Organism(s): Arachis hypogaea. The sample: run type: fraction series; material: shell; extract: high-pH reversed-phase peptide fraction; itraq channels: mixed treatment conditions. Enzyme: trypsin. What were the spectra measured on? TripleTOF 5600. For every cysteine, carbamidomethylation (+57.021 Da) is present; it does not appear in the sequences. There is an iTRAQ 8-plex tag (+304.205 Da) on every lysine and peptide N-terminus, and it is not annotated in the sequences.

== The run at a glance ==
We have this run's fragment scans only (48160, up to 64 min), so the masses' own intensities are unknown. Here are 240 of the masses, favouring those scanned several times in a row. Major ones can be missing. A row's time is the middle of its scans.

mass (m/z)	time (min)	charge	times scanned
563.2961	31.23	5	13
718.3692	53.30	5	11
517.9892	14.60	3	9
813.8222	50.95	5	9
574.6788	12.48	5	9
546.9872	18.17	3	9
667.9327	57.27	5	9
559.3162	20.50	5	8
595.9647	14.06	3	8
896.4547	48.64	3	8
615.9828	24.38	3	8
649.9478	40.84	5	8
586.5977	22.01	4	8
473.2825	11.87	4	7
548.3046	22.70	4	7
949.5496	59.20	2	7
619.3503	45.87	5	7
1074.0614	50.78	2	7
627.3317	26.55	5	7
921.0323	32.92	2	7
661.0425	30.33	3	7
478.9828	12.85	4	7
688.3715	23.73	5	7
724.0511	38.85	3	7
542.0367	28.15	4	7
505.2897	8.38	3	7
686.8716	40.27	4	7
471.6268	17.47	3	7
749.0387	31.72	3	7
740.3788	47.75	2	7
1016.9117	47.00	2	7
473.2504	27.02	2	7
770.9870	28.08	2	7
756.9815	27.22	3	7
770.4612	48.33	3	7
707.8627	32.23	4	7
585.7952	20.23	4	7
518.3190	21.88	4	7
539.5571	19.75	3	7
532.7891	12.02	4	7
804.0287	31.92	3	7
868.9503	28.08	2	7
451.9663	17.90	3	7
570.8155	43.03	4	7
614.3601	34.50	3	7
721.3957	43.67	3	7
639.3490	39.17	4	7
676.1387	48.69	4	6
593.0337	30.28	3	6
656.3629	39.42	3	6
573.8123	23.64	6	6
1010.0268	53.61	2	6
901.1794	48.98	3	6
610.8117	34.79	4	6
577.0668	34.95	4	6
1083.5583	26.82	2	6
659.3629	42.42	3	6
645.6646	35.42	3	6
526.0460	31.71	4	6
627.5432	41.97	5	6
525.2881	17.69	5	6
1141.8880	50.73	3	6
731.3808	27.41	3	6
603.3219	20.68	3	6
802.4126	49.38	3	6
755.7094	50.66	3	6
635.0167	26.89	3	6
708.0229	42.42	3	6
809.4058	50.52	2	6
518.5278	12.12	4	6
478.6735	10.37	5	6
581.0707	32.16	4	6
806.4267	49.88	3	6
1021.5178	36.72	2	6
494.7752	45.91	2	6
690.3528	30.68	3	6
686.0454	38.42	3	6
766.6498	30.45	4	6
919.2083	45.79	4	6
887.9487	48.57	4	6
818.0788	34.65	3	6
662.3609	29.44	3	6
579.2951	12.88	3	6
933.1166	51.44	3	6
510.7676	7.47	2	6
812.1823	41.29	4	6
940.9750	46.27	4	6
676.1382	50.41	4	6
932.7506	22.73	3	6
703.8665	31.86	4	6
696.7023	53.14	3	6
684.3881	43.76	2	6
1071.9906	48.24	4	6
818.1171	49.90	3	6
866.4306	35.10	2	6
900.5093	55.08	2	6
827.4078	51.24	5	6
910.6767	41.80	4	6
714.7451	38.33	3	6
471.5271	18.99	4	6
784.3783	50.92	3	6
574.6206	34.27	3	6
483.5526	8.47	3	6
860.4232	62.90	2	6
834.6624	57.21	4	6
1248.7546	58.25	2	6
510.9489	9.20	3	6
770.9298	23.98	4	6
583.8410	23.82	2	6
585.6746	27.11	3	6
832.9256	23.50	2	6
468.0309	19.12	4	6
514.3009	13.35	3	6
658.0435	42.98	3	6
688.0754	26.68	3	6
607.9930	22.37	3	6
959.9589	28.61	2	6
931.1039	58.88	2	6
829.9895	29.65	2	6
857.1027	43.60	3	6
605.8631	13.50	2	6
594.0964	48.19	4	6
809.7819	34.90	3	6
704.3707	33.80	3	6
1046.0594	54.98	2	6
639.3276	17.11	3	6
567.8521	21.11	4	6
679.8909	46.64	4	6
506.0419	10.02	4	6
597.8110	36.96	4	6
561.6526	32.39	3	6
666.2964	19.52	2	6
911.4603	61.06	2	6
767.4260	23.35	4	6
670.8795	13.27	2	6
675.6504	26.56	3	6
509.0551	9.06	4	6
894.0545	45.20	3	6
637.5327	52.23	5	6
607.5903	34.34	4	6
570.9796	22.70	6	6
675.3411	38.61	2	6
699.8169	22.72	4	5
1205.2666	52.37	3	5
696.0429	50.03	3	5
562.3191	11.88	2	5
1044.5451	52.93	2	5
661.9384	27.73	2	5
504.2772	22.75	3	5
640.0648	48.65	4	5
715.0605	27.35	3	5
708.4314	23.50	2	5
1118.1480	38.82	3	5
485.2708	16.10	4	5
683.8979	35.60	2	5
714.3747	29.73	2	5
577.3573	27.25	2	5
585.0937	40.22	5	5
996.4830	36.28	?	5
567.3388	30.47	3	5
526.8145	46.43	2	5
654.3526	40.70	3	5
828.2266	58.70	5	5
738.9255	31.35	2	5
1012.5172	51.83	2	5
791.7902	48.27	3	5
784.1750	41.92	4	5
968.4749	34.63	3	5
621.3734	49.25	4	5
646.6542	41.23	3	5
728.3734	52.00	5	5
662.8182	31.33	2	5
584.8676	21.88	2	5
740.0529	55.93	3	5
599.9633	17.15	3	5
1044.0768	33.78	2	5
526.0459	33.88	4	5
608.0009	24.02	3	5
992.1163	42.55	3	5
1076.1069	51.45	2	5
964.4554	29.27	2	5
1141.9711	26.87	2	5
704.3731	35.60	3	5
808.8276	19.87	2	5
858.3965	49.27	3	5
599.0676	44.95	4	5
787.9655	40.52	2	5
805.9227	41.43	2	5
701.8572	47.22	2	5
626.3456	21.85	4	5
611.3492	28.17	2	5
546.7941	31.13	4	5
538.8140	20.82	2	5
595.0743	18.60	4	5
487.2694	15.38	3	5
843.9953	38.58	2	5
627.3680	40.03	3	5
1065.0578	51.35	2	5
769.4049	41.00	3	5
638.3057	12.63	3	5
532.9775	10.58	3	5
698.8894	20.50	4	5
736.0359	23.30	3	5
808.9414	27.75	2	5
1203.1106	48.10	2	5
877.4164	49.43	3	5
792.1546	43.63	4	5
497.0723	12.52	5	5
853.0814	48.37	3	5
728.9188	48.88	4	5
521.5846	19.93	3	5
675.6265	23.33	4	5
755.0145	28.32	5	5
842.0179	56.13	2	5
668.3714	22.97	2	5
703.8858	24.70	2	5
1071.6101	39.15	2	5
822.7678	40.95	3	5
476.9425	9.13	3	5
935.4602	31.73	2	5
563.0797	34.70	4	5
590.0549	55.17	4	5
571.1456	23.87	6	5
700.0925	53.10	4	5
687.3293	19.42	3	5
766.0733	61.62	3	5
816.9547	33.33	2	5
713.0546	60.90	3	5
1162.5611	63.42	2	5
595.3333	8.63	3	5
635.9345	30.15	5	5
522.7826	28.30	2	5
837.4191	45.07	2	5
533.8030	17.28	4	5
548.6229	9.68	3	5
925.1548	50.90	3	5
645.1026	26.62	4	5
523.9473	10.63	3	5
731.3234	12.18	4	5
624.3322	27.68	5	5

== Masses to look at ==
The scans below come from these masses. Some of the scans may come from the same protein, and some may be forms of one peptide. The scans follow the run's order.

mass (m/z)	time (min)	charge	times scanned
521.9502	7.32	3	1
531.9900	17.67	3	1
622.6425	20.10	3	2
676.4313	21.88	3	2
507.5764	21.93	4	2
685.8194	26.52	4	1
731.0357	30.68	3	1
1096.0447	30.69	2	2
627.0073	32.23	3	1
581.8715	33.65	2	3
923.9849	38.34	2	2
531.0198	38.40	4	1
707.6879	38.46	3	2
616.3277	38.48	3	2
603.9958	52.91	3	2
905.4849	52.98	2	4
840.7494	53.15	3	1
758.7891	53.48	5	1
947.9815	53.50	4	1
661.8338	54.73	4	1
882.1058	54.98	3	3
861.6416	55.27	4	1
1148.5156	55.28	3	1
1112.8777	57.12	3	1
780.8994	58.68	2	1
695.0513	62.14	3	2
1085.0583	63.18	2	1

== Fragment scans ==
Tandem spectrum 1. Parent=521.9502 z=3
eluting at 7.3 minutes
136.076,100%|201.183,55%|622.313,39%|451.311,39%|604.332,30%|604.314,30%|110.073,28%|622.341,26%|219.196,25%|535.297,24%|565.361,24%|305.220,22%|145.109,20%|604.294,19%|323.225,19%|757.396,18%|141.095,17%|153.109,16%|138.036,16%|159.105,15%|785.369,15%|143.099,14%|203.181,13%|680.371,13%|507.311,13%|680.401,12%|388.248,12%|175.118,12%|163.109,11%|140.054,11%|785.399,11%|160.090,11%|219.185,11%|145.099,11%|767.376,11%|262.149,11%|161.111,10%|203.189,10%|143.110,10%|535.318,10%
Interpretation: TESYVDNK [99%]
Source protein: T-complex protein 1 subunit delta (Ahy_B03g062418, A0A444ZUB2)
Ions assigned: Y immonium 136.076; y1 451.311; a2 507.311; b2 535.297; y2 565.361; b3-H2O 604.332; b3 622.341; y3 680.401; b4-H2O 767.376; b4 785.399

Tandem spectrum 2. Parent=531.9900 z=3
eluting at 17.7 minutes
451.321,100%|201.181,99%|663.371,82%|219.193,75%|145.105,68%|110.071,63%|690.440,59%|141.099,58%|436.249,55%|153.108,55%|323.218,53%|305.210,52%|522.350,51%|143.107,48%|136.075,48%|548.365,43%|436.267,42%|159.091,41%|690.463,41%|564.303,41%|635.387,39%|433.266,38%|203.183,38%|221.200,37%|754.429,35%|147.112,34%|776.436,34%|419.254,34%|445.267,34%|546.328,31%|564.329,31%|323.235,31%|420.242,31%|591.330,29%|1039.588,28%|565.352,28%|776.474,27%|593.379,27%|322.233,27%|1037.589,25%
Interpretation: MQVLQPAAK [99%]
Source protein: T-complex protein 1 subunit delta (Ahy_B03g062418, A0A444ZUB2)
Ions assigned: cleaved tag 305.210; b1 436.249; y1 451.321; y2 522.350; b2 564.303; y3 593.379; a3 635.387; b3 663.371; y4 690.440; b4 776.474

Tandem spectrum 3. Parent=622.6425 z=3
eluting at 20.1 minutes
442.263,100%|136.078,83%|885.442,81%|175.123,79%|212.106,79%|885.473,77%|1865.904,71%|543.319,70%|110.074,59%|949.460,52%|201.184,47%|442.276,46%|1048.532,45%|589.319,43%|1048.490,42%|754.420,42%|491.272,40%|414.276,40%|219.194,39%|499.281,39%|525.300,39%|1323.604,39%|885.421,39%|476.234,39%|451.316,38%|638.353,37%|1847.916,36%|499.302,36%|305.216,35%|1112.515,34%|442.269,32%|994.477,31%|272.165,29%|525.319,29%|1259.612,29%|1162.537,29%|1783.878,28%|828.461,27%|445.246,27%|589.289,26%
Interpretation: HTPNYGGVM[Oxidation]LWDR [99%]
Source protein: Acidic endochitinase (DS421_19g668200, A0A6B9VCC1)
Ions assigned: H immonium 110.074; Y immonium 136.078; b2²⁺ 272.165; cleaved tag 305.216; a1 414.276; b1 442.269; y3 476.234; b2-H2O 525.300; b2 543.319; y4 589.319; b4 754.420; y8 949.460; y9-CH4SO 1048.532; y9 1112.515; b9-H2O 1259.612; y11 1323.604

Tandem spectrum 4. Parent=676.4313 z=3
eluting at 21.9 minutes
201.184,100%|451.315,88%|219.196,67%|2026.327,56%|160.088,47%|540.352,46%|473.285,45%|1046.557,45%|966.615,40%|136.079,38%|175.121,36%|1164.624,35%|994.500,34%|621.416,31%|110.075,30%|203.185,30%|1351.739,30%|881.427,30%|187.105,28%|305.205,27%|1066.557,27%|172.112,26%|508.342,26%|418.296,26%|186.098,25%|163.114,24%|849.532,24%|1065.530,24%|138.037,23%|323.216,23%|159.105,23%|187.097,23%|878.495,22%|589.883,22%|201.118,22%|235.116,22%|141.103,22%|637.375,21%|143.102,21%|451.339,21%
Interpretation: KTQLVIDAVK [35%]; else KTQIVLDAVK [30%]; else KTQLVLDAVK [30%]
The sequence fits with Ile and with Leu.
Source protein: Uncharacterized protein (Ahy_B09g094600, A0A444XBX5)
Ions assigned (best match): y1 451.315; b4²⁺ 540.352; b5²⁺ 589.883; y3 621.416; y5 849.532; b3 966.615

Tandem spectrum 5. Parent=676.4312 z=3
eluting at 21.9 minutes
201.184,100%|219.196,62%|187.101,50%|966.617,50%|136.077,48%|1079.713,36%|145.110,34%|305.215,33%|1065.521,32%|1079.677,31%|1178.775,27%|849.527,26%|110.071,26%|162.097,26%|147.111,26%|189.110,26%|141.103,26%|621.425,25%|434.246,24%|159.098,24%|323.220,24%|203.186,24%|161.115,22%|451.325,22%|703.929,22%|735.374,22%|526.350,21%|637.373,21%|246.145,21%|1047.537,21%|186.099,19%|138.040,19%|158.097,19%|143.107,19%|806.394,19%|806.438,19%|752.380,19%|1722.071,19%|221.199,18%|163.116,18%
Interpretation: KTQLVIDAVK [35%]; else KTQIVLDAVK [30%]; else KTQLVLDAVK [30%]
The sequence fits with Ile and with Leu.
Source protein: Uncharacterized protein (Ahy_B09g094600, A0A444XBX5)
Ions assigned (best match): cleaved tag 305.215; y1 451.325; y3 621.425; y5 849.527; b3 966.617; b4 1079.713; b5 1178.775

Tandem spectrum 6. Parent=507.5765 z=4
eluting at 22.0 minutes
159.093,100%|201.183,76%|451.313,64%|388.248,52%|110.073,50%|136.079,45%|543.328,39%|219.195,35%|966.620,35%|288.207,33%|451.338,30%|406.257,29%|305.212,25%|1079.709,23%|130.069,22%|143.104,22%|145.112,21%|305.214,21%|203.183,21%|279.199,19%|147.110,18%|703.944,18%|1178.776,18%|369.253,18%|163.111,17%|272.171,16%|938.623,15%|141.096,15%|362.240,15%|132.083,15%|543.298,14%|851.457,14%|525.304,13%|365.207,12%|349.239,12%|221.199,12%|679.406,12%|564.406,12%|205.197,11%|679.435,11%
Interpretation: KTQLVIDAVK [35%]; else KTQIVLDAVK [30%]; else KTQLVLDAVK [30%]
The sequence fits with Ile and with Leu.
Source protein: Uncharacterized protein (Ahy_B09g094600, A0A444XBX5)
Ions assigned (best match): cleaved tag 305.212; b1²⁺ 369.253; y1 451.313; b7²⁺ 703.944; a3 938.623; b3 966.620; b4 1079.709; b5 1178.776

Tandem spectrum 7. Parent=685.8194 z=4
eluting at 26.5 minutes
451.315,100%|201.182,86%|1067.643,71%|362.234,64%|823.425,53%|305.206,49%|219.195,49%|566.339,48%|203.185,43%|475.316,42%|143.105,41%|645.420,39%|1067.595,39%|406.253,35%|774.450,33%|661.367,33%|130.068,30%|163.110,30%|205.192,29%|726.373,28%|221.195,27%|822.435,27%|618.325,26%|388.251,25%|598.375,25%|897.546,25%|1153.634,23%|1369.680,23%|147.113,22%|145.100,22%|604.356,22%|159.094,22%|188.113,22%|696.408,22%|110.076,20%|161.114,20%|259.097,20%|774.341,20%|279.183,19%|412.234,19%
Interpretation: TPDWNFAGHCGPWSPCDK [90%]
Source protein: Acidic endochitinase (DS421_19g668200, A0A6B9VCC1)
Ions assigned: W immonium 159.094; b1 406.253; y1 451.315; a2 475.316; y2 566.339; b3 618.325; y3 726.373; b11²⁺ 774.341; y4 823.425

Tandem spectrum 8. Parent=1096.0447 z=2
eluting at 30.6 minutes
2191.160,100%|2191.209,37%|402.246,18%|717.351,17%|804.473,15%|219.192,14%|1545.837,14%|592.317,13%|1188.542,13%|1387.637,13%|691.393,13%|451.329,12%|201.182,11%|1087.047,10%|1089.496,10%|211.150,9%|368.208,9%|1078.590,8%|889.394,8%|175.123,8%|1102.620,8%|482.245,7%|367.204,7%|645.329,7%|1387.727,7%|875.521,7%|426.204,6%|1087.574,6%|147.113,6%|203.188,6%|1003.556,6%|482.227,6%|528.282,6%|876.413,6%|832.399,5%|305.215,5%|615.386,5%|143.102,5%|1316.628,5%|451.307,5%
Interpretation: TGEVIAQVAEGDAEDINR [99%]
Source protein: aldehyde dehydrogenase (NAD(+)) (Ahy_B01g054897, A0A445AUI1)
Ions assigned: y3 402.246; b3 592.317; b4 691.393; y6 717.351; b5 804.473; b6 875.521; y8 889.394; b7 1003.556; p-H2O²⁺ 1087.047; y10 1089.496; b8 1102.620; y11 1188.542; y12 1316.628; y13 1387.637; b13 1545.837

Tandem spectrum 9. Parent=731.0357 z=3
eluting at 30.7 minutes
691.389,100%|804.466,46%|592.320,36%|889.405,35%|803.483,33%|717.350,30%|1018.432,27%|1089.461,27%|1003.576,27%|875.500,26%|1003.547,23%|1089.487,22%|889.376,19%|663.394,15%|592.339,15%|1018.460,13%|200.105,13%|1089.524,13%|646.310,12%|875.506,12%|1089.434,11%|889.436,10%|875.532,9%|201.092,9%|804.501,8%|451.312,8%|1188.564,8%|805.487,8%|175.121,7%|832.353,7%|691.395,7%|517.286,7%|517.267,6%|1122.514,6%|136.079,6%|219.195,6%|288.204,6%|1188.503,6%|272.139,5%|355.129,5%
The same neutral mass as scan 8, at another charge and at about the same time. The peaks in common include scan 8's b4, b5, b6, b7, y6, y8, y10 and y11.
Interpretation: TGEVIAQVAEGDAEDINR [99%]
Source protein: aldehyde dehydrogenase (NAD(+)) (Ahy_B01g054897, A0A445AUI1)
Ions assigned: y1 175.121; y2-NH3 272.139; y4 517.267; b3 592.320; y5 646.310; a4 663.394; b4 691.395; y6 717.350; b5 804.466; b6 875.506; y8 889.405; b7 1003.576; y9 1018.432; y10 1089.487; y11 1188.564

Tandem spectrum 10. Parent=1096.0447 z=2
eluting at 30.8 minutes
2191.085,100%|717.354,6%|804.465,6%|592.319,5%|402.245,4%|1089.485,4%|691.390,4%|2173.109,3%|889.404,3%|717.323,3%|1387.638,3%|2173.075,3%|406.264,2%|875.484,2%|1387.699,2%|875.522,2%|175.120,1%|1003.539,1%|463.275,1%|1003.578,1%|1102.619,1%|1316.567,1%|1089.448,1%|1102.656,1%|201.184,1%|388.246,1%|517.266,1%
The same precursor as scan 8 and at about the same time. Recurring here: scan 8's b5, b6, b7, y3, y6, y8, y10 and y13.
Interpretation: TGEVIAQVAEGDAEDINR [99%]
Source protein: aldehyde dehydrogenase (NAD(+)) (Ahy_B01g054897, A0A445AUI1)
Ions assigned: y1 175.120; y3 402.245; b1 406.264; b2 463.275; y4 517.266; b3 592.319; b4 691.390; y6 717.354; b5 804.465; b6 875.522; y8 889.404; b7 1003.578; y10 1089.485; b8 1102.656; y13 1387.638

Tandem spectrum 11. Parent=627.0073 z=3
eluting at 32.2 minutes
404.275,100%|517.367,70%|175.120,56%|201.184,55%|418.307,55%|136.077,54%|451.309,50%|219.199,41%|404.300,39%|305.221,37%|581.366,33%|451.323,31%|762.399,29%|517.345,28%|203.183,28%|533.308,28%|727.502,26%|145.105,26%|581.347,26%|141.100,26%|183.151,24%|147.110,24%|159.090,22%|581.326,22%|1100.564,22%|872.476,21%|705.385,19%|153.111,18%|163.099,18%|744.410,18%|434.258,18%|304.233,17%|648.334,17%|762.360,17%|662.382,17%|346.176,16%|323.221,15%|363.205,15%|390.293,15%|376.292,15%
Interpretation: VIPIFNENDAVSTR [99%]
Source protein: Delta-1-pyrroline-5-carboxylate synthase (Ahy_B04g072623, A0A444ZNE3)
Ions assigned: y1 175.120; y3-NH3 346.176; y3 363.205; a1 376.292; b1 404.275; b2 517.367; y5 533.308; y6 648.334; b4 727.502; y7 762.360

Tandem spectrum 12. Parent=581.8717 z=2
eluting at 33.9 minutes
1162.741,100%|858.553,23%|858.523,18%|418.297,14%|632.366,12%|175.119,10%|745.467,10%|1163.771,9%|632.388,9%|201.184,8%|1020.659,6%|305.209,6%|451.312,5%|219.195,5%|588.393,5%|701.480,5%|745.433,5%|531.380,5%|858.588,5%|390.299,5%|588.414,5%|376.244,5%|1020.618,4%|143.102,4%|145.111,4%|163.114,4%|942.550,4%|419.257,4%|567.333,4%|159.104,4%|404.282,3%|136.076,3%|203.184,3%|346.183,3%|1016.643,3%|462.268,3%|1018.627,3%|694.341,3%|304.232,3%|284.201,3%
Interpretation: LIGLVTSR [95%]
Source protein: Delta-1-pyrroline-5-carboxylate synthase (Ahy_B04g072623, A0A444ZNE3)
Ions assigned: y1 175.119; a1 390.299; b1 418.297; y4 462.268; b2 531.380; b3 588.393; y6 632.366; b4 701.480; y7 745.467; p 1162.741

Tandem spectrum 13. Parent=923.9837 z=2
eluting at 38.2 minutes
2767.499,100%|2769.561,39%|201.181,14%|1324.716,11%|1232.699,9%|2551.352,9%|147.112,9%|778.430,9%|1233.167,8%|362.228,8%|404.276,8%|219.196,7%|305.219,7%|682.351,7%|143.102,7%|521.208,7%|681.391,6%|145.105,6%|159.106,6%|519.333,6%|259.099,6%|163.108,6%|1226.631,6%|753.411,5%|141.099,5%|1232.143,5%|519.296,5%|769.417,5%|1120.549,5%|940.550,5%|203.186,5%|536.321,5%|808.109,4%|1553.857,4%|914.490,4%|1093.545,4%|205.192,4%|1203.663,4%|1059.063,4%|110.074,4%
Interpretation: VDYAYGFFEK [90%]
Source protein: 60S ribosomal protein L3 (Ahy_A03g010502, A0A444ZTC6)
Ions assigned: b1 404.276; b4 753.411; y5-NH3 914.490; b7 1120.549

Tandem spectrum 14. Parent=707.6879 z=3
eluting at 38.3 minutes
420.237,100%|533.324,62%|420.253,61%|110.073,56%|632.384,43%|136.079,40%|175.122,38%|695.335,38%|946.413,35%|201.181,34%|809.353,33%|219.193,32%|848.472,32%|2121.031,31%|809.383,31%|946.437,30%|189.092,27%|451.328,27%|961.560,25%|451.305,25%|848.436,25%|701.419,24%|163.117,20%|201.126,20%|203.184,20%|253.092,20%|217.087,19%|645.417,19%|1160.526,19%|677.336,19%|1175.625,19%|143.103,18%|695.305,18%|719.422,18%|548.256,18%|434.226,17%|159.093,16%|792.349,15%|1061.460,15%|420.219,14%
Interpretation: DIVSELVDHNFNCVR [99%]
Source protein: Glycoside hydrolase family 5 domain-containing protein (Ahy_A02g005385, A0A445E6U9)
Ions assigned: H immonium 110.073; y1 175.122; internal DH 253.092; b1 420.237; y3 434.226; b2 533.324; y4 548.256; b3 632.384; y5 695.335; b4-H2O 701.419; b4 719.422; y6-NH3 792.349; y6 809.383; b5 848.472; y7 946.437; b6 961.560; y8 1061.460; y9 1160.526; b8 1175.625

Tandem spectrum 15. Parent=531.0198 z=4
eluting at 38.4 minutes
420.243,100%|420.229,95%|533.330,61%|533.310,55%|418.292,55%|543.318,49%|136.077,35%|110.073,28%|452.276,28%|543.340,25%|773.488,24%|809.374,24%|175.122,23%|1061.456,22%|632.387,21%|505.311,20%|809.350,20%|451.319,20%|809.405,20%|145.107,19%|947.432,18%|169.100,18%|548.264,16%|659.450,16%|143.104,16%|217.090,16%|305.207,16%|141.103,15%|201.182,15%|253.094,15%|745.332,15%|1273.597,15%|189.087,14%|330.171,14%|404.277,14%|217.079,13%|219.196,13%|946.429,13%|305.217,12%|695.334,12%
The same neutral mass as scan 14, in a different charge state and at about the same time. Shared peaks include that scan's b2, b3, y1, y4, y5, y6, y7 and y8.
Interpretation: DIVSELVDHNFNCVR [99%]
Source protein: Glycoside hydrolase family 5 domain-containing protein (Ahy_A02g005385, A0A445E6U9)
Ions assigned: H immonium 110.073; y1 175.122; b1 420.243; b2 533.330; y4 548.264; b3 632.387; y5 695.334; y12²⁺ 745.332; y6 809.374; y7 946.429; y8 1061.456; y10 1273.597

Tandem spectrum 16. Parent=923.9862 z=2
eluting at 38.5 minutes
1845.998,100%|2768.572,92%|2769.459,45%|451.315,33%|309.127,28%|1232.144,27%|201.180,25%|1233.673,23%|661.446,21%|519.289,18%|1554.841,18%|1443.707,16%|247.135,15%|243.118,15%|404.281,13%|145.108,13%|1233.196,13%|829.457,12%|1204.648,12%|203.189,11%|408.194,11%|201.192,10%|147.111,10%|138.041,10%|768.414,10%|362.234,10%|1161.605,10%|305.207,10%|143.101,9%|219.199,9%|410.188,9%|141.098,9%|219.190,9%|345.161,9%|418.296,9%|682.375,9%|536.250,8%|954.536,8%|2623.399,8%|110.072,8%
Interpretation: VDYAYGFFEK [90%]
Source protein: 60S ribosomal protein L3 (Ahy_A03g010502, A0A444ZTC6)
Ions assigned: b1 404.281; y1 451.315; b3 682.375; y9 1443.707

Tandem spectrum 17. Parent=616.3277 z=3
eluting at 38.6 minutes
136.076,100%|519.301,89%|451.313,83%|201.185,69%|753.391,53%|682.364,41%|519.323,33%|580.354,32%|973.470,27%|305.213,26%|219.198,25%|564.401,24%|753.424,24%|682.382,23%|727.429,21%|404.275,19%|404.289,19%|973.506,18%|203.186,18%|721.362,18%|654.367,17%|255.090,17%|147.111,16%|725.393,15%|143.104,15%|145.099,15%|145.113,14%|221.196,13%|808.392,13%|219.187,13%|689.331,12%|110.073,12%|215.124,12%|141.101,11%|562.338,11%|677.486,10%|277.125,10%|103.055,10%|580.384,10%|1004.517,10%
Same neutral mass as scan 16, at another charge and at about the same time. Recurring here: scan 16's b1, b3 and y1.
Interpretation: VDYAYGFFEK [99%]
Source protein: 60S ribosomal protein L3 (Ahy_A03g010502, A0A444ZTC6)
Ions assigned: Y immonium 136.076; b1 404.275; y1 451.313; b2 519.301; y2-H2O 562.338; y2 580.354; a3 654.367; b3 682.364; y3 727.429; b4 753.391; b6 973.470

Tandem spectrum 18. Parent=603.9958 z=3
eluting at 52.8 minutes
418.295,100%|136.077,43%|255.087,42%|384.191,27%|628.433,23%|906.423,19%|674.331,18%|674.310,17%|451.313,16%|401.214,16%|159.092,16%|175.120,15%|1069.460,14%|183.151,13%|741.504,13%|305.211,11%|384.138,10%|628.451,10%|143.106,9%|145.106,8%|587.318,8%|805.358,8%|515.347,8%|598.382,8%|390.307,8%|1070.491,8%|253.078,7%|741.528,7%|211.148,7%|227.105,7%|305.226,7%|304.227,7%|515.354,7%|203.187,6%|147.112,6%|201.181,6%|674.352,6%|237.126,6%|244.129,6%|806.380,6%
Interpretation: LPILYTMSWPER [99%]
Source protein: 1-deoxy-D-xylulose-5-phosphate reductoisomerase (Ahy_A01g001970, A0A445EQ23)
Ions assigned: Y immonium 136.077; W immonium 159.092; y1 175.120; internal PE 227.105; cleaved tag 305.211; y3-NH3 384.191; a1 390.307; y3 401.214; b1 418.295; b2 515.347; b3 628.433; y5 674.331; b4 741.528; y6 805.358; y7 906.423; y8 1069.460

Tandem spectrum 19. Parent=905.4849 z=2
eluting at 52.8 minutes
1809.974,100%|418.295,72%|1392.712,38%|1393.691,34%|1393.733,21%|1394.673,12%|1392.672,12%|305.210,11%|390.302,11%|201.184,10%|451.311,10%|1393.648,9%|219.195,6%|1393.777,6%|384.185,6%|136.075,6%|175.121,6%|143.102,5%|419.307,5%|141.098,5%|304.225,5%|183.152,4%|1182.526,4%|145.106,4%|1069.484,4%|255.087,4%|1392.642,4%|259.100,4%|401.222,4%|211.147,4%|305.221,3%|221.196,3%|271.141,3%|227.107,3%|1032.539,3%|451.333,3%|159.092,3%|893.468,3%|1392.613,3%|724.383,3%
The same neutral mass as scan 18, in a different charge state and at about the same time. The peaks in common include scan 18's b1, y1, y3 and y8.
Interpretation: LPILYTMSWPER [90%]
Source protein: 1-deoxy-D-xylulose-5-phosphate reductoisomerase (Ahy_A01g001970, A0A445EQ23)
Ions assigned: Y immonium 136.075; W immonium 159.092; y1 175.121; y3-NH3 384.185; a1 390.302; y3 401.222; b1 418.295; y8 1069.484; y11 1392.712

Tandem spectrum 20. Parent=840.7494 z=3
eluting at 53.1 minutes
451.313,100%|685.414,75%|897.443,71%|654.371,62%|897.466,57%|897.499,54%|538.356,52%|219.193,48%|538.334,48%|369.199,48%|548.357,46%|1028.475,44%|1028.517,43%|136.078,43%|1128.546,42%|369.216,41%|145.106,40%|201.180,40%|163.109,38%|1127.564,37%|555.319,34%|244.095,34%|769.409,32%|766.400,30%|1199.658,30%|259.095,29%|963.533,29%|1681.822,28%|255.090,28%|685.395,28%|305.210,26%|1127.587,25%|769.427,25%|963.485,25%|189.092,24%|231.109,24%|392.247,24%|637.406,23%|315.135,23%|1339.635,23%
Interpretation: SYVDQMVTEAQDYFSK via the M+1 peak [98%]
Source protein: sterol 14alpha-demethylase (Ahy_B02g057942, A0A445ADB7)
Ions assigned: Y immonium 136.078; b1 392.247; y1 451.313; y2 538.356; b2 555.319; b3 654.371; y3 685.414; b4 769.409; b5 897.466; y5 963.533; b6 1028.517; b7 1127.564; b9-H2O 1339.635

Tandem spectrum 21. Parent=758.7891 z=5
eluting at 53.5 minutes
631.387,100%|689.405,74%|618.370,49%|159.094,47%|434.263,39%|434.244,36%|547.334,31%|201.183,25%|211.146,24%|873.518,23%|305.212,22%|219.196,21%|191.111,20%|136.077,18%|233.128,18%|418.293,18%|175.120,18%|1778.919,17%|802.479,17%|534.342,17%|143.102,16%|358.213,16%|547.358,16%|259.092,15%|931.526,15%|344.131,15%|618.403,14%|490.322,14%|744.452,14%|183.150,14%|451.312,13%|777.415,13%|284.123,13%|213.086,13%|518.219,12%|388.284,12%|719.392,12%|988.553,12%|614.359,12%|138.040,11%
Interpretation: ELAALETWNN[Deamidated]GKPYEQSFNDELPLFVR [50%]; else ELAALETWNNGKPYEQSFNDELPLFVR via the M+1 peak [15%]; else ELAALETWN[Deamidated]NGKPYEQSFNDELPLFVR [10%]; else ELAALETWNNGKPYEQSFN[Deamidated]DELPLFVR [10%]
The 1 Da shift has two readings: isotope or deamidation.
Source protein: aldehyde dehydrogenase (NAD(+)) (Ahy_B01g054897, A0A445AUI1)
Ions assigned (best match): Y immonium 136.077; W immonium 159.094; y1 175.120; cleaved tag 305.212; internal PLF 358.213; b1 434.263; internal PYEQ 518.219; y4 534.342; b2 547.334; y5-NH3 614.359; b3 618.370; y5 631.387; b4 689.405; internal NN[Deamidated]GK 719.392; y7 873.518; b6 931.526; y8 988.553

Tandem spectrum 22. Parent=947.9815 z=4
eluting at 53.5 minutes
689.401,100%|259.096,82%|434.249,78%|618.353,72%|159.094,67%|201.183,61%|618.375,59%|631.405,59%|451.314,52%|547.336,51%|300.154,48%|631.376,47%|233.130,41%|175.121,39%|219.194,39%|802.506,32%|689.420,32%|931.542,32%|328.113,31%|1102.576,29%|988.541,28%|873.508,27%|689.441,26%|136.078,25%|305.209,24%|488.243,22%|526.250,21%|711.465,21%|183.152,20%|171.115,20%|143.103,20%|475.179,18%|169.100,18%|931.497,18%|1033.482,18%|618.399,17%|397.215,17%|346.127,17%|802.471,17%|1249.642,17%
Interpretation: ELAALETWNNGKPYEQSFNDELPLFVR [90%]
Source protein: aldehyde dehydrogenase (NAD(+)) (Ahy_B01g054897, A0A445AUI1)
Ions assigned: Y immonium 136.078; W immonium 159.094; y1 175.121; b1 434.249; b2 547.336; b3 618.375; y5 631.405; b4 689.420; b5 802.506; y7 873.508; b6 931.542; y8 988.541; y9 1102.576; y10 1249.642

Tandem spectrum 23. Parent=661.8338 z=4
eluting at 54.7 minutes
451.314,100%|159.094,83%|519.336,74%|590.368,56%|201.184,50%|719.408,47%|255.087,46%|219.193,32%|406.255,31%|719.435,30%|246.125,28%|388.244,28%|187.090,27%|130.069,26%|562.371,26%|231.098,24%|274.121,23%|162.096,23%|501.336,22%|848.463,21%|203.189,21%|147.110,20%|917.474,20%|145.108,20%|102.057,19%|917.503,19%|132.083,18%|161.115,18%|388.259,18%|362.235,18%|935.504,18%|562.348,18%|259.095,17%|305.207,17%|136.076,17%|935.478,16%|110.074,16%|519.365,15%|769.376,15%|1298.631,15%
Interpretation: TLAEESFFSWFGETEQK [90%]
Source protein: NAP1-related protein (Ahy_B04g073274, A0A444ZQ09)
Ions assigned: W immonium 159.094; b1 406.255; y1 451.314; b2-H2O 501.336; b2 519.336; y2-NH3 562.348; b3 590.368; b4 719.435; b5 848.463; b6-H2O 917.474; b6 935.504; b9-H2O 1298.631

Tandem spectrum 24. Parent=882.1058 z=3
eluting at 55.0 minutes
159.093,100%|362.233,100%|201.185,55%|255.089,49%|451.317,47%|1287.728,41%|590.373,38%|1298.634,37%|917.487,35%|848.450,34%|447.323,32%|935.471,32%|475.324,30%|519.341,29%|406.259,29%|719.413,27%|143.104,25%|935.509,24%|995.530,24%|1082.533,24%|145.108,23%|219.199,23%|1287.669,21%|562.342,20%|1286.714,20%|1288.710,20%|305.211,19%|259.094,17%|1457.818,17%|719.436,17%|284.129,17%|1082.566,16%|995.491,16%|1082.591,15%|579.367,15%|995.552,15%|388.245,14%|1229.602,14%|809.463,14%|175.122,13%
The same neutral mass as scan 23, at another charge and at about the same time. Recurring here: scan 23's b1, b2, b3, b5, b6 and y1.
Interpretation: TLAEESFFSWFGETEQK [99%]
Source protein: NAP1-related protein (Ahy_B04g073274, A0A444ZQ09)
Ions assigned: W immonium 159.093; cleaved tag 305.211; b1 406.259; y1 451.317; b2 519.341; y2-NH3 562.342; y2 579.367; b3 590.373; b4 719.413; y4 809.463; b5 848.450; b6-H2O 917.487; b6 935.509; y6 995.530; b7 1082.566; b9-H2O 1298.634

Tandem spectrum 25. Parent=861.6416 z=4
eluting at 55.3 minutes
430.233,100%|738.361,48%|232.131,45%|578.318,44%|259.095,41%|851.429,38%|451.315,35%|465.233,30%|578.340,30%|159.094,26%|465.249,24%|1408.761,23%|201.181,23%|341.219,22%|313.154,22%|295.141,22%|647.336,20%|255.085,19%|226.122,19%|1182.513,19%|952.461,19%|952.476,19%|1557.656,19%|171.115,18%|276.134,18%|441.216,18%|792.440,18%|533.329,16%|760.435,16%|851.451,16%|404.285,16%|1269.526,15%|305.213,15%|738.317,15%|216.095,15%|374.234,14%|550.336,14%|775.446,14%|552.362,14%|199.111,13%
Interpretation: CICITDDSQCLDDPQSQWFQLVPTNV [90%]
Source protein: Glycoside hydrolase family 5 domain-containing protein (Ahy_A02g005385, A0A445E6U9)
Ions assigned: W immonium 159.094; y2 232.131; internal PQS-H2O 295.141; cleaved tag 305.213; internal PQS 313.154; internal QLV 341.219; y4 430.233; b1 465.249; a2 550.336; b2 578.318; b3 738.361; b4 851.451; b5 952.476; b10 1557.656

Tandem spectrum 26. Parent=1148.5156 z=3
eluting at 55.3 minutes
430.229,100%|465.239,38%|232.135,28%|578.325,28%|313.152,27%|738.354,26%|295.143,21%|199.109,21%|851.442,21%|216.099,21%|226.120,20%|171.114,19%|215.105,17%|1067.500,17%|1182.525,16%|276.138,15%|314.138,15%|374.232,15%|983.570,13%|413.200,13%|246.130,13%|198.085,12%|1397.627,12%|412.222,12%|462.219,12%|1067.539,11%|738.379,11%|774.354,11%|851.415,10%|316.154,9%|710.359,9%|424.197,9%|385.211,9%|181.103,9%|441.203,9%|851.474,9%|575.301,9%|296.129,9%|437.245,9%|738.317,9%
The same neutral mass as scan 25, in a different charge state and at about the same time. Shared peaks include that scan's b1, b2, b3, b4 and y4.
Interpretation: CICITDDSQCLDDPQSQWFQLVPTNV [90%]
Source protein: Glycoside hydrolase family 5 domain-containing protein (Ahy_A02g005385, A0A445E6U9)
Ions assigned: internal SQ-H2O 198.085; y2-NH3 215.105; internal SQ 216.099; internal PQS 313.152; y3-NH3 316.154; y4-H2O 412.222; y4-NH3 413.200; y4 430.229; a1 437.245; internal PQSQ 441.203; b1 465.239; b2 578.325; a3 710.359; b3 738.354; internal PQSQWF 774.354; b4 851.442; b6 1067.500; b7 1182.525; b9 1397.627

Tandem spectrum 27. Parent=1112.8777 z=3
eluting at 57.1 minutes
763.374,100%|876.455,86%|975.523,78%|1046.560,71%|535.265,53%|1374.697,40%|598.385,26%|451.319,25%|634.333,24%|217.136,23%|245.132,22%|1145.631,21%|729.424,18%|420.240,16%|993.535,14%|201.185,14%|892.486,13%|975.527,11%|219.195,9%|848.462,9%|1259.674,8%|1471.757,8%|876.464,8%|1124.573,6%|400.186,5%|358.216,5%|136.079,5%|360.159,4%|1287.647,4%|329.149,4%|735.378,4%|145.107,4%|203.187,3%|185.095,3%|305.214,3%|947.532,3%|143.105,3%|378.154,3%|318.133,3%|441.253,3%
Interpretation: unknown
Some peaks fit a peptide that may have been co-isolated: DDVELVAVNDPFITTDYMTYMFK [z=3] - y1 451.319; b2 535.265; y2 598.385; b3 634.333; y3 729.424; b4 763.374; b5 876.464; y4 892.486; b6 975.527; y5 993.535; b7 1046.560; y6 1124.573; b8 1145.631; b9 1259.674; y7 1287.647; b10 1374.697; b11 1471.757

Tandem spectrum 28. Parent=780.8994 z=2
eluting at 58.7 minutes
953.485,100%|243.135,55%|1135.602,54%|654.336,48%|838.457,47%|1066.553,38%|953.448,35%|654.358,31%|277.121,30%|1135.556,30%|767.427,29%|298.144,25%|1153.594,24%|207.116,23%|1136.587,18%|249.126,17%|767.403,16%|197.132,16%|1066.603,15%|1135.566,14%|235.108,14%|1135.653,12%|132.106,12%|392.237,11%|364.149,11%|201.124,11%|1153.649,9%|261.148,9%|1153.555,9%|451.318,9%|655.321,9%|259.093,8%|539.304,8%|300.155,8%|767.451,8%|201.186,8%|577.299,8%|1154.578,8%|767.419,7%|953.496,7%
Interpretation: SFDLADLSFEL [99%]
Source protein: glycerol kinase (Ahy_B09g095669, A0A444XFP2)
Ions assigned: internal LS 201.124; internal SF 235.108; y2-H2O 243.135; y2 261.148; internal DLA 300.155; internal SFE 364.149; b1 392.237; b2 539.304; b3 654.336; b4 767.427; b5 838.457; b6 953.485; b7 1066.553; b8-H2O 1135.602; b8 1153.594

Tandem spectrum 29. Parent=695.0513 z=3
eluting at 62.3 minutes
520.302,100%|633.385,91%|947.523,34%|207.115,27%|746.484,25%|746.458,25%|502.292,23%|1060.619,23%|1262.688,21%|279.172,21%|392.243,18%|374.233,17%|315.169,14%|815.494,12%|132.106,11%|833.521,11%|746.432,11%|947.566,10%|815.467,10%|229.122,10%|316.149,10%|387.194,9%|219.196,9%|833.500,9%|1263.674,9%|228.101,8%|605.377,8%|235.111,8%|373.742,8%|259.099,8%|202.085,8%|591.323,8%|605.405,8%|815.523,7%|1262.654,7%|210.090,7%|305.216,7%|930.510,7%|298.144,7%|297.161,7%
Interpretation: SQILSNLSDLALGTSFL [99%]
Source protein: Cleavage and polyadenylation specificity factor 160 kDa subunit (Ahy_B05g074157, A0A444YY22)
Ions assigned: y2 279.172; internal LSD 316.149; b1 392.243; b2-H2O 502.292; b2 520.302; b3 633.385; b5-H2O 815.494; b5 833.500; b6-NH3 930.510; b7 1060.619; b9 1262.688

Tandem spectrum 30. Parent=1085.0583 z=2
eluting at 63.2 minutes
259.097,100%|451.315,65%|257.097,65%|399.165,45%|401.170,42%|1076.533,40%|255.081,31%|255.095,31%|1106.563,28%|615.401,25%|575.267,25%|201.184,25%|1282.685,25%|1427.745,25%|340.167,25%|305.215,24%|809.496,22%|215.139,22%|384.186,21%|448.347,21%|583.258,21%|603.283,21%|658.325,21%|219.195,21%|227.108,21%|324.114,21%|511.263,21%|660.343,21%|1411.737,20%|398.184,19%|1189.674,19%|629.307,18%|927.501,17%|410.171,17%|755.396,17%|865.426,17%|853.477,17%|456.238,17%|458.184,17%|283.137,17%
Interpretation: no reliable match

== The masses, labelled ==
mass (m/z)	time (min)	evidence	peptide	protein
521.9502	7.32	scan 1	TESYVDNK	T-complex protein 1 subunit delta (A0A444ZUB2)
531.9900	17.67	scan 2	MQVLQPAAK	T-complex protein 1 subunit delta (A0A444ZUB2)
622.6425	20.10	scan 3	HTPNYGGVM[Oxidation]LWDR	Acidic endochitinase (A0A6B9VCC1)
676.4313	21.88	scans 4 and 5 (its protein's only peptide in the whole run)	KTQLVIDAVK (I or L uncertain)	Uncharacterized protein (A0A444XBX5) (rests on one peptide)
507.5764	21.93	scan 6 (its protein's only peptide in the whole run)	KTQLVIDAVK (I or L uncertain)	Uncharacterized protein (A0A444XBX5) (rests on one peptide)
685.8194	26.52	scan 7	TPDWNFAGHCGPWSPCDK	Acidic endochitinase (A0A6B9VCC1)
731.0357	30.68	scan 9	TGEVIAQVAEGDAEDINR	aldehyde dehydrogenase (NAD(+)) (A0A445AUI1)
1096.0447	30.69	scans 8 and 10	TGEVIAQVAEGDAEDINR	aldehyde dehydrogenase (NAD(+)) (A0A445AUI1)
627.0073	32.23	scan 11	VIPIFNENDAVSTR	Delta-1-pyrroline-5-carboxylate synthase (A0A444ZNE3)
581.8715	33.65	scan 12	LIGLVTSR	Delta-1-pyrroline-5-carboxylate synthase (A0A444ZNE3)
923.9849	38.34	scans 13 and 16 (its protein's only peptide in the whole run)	VDYAYGFFEK	60S ribosomal protein L3 (A0A444ZTC6) (rests on one peptide)
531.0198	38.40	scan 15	DIVSELVDHNFNCVR	Glycoside hydrolase family 5 domain-containing protein (A0A445E6U9)
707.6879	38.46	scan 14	DIVSELVDHNFNCVR	Glycoside hydrolase family 5 domain-containing protein (A0A445E6U9)
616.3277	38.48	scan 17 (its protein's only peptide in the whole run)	VDYAYGFFEK	60S ribosomal protein L3 (A0A444ZTC6) (rests on one peptide)
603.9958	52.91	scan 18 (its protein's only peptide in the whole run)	LPILYTMSWPER	1-deoxy-D-xylulose-5-phosphate reductoisomerase (A0A445EQ23) (rests on one peptide)
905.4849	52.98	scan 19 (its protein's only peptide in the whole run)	LPILYTMSWPER	1-deoxy-D-xylulose-5-phosphate reductoisomerase (A0A445EQ23) (rests on one peptide)
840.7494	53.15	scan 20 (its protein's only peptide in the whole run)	SYVDQMVTEAQDYFSK via the M+1 peak	sterol 14alpha-demethylase (A0A445ADB7) (rests on one peptide)
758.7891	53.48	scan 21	ELAALETWNN[Deamidated]GKPYEQSFNDELPLFVR (uncertain)	aldehyde dehydrogenase (NAD(+)) (A0A445AUI1)
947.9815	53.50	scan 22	ELAALETWNNGKPYEQSFNDELPLFVR	aldehyde dehydrogenase (NAD(+)) (A0A445AUI1)
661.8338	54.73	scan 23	TLAEESFFSWFGETEQK	NAP1-related protein (A0A444ZQ09)
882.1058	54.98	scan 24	TLAEESFFSWFGETEQK	NAP1-related protein (A0A444ZQ09)
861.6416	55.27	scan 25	CICITDDSQCLDDPQSQWFQLVPTNV	Glycoside hydrolase family 5 domain-containing protein (A0A445E6U9)
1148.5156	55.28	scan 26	CICITDDSQCLDDPQSQWFQLVPTNV	Glycoside hydrolase family 5 domain-containing protein (A0A445E6U9)
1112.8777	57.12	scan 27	unknown	-
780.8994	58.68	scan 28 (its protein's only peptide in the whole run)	SFDLADLSFEL	glycerol kinase (A0A444XFP2) (rests on one peptide)
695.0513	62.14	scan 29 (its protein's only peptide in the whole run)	SQILSNLSDLALGTSFL	Cleavage and polyadenylation specificity factor 160 kDa subunit (A0A444YY22) (rests on one peptide)
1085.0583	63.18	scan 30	unknown	-

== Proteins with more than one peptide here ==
- Scans 1 and 2: 2 peptides of T-complex protein 1 subunit delta (Ahy_B03g062418, A0A444ZUB2). These scans cover residues 15-22 and 75-83 of its 534 residues.
- Scans 3 and 7: 2 peptides of Acidic endochitinase (DS421_19g668200, A0A6B9VCC1). These scans cover residues 70-87 and 273-285 of its 339 residues.
- Scans 8, 9, 10, 21 and 22: 2 peptides of aldehyde dehydrogenase (NAD(+)) (Ahy_B01g054897, A0A445AUI1). These scans cover residues 84-101 and 140-166 of its 540 residues.
- Scans 11 and 12: 2 peptides of Delta-1-pyrroline-5-carboxylate synthase (Ahy_B04g072623, A0A444ZNE3). These scans cover residues 187-200 and 502-509 of its 755 residues.
- Scans 14, 15, 25 and 26: 2 peptides of Glycoside hydrolase family 5 domain-containing protein (Ahy_A02g005385, A0A445E6U9). These scans cover residues 72-86 and 517-542 of its 542 residues.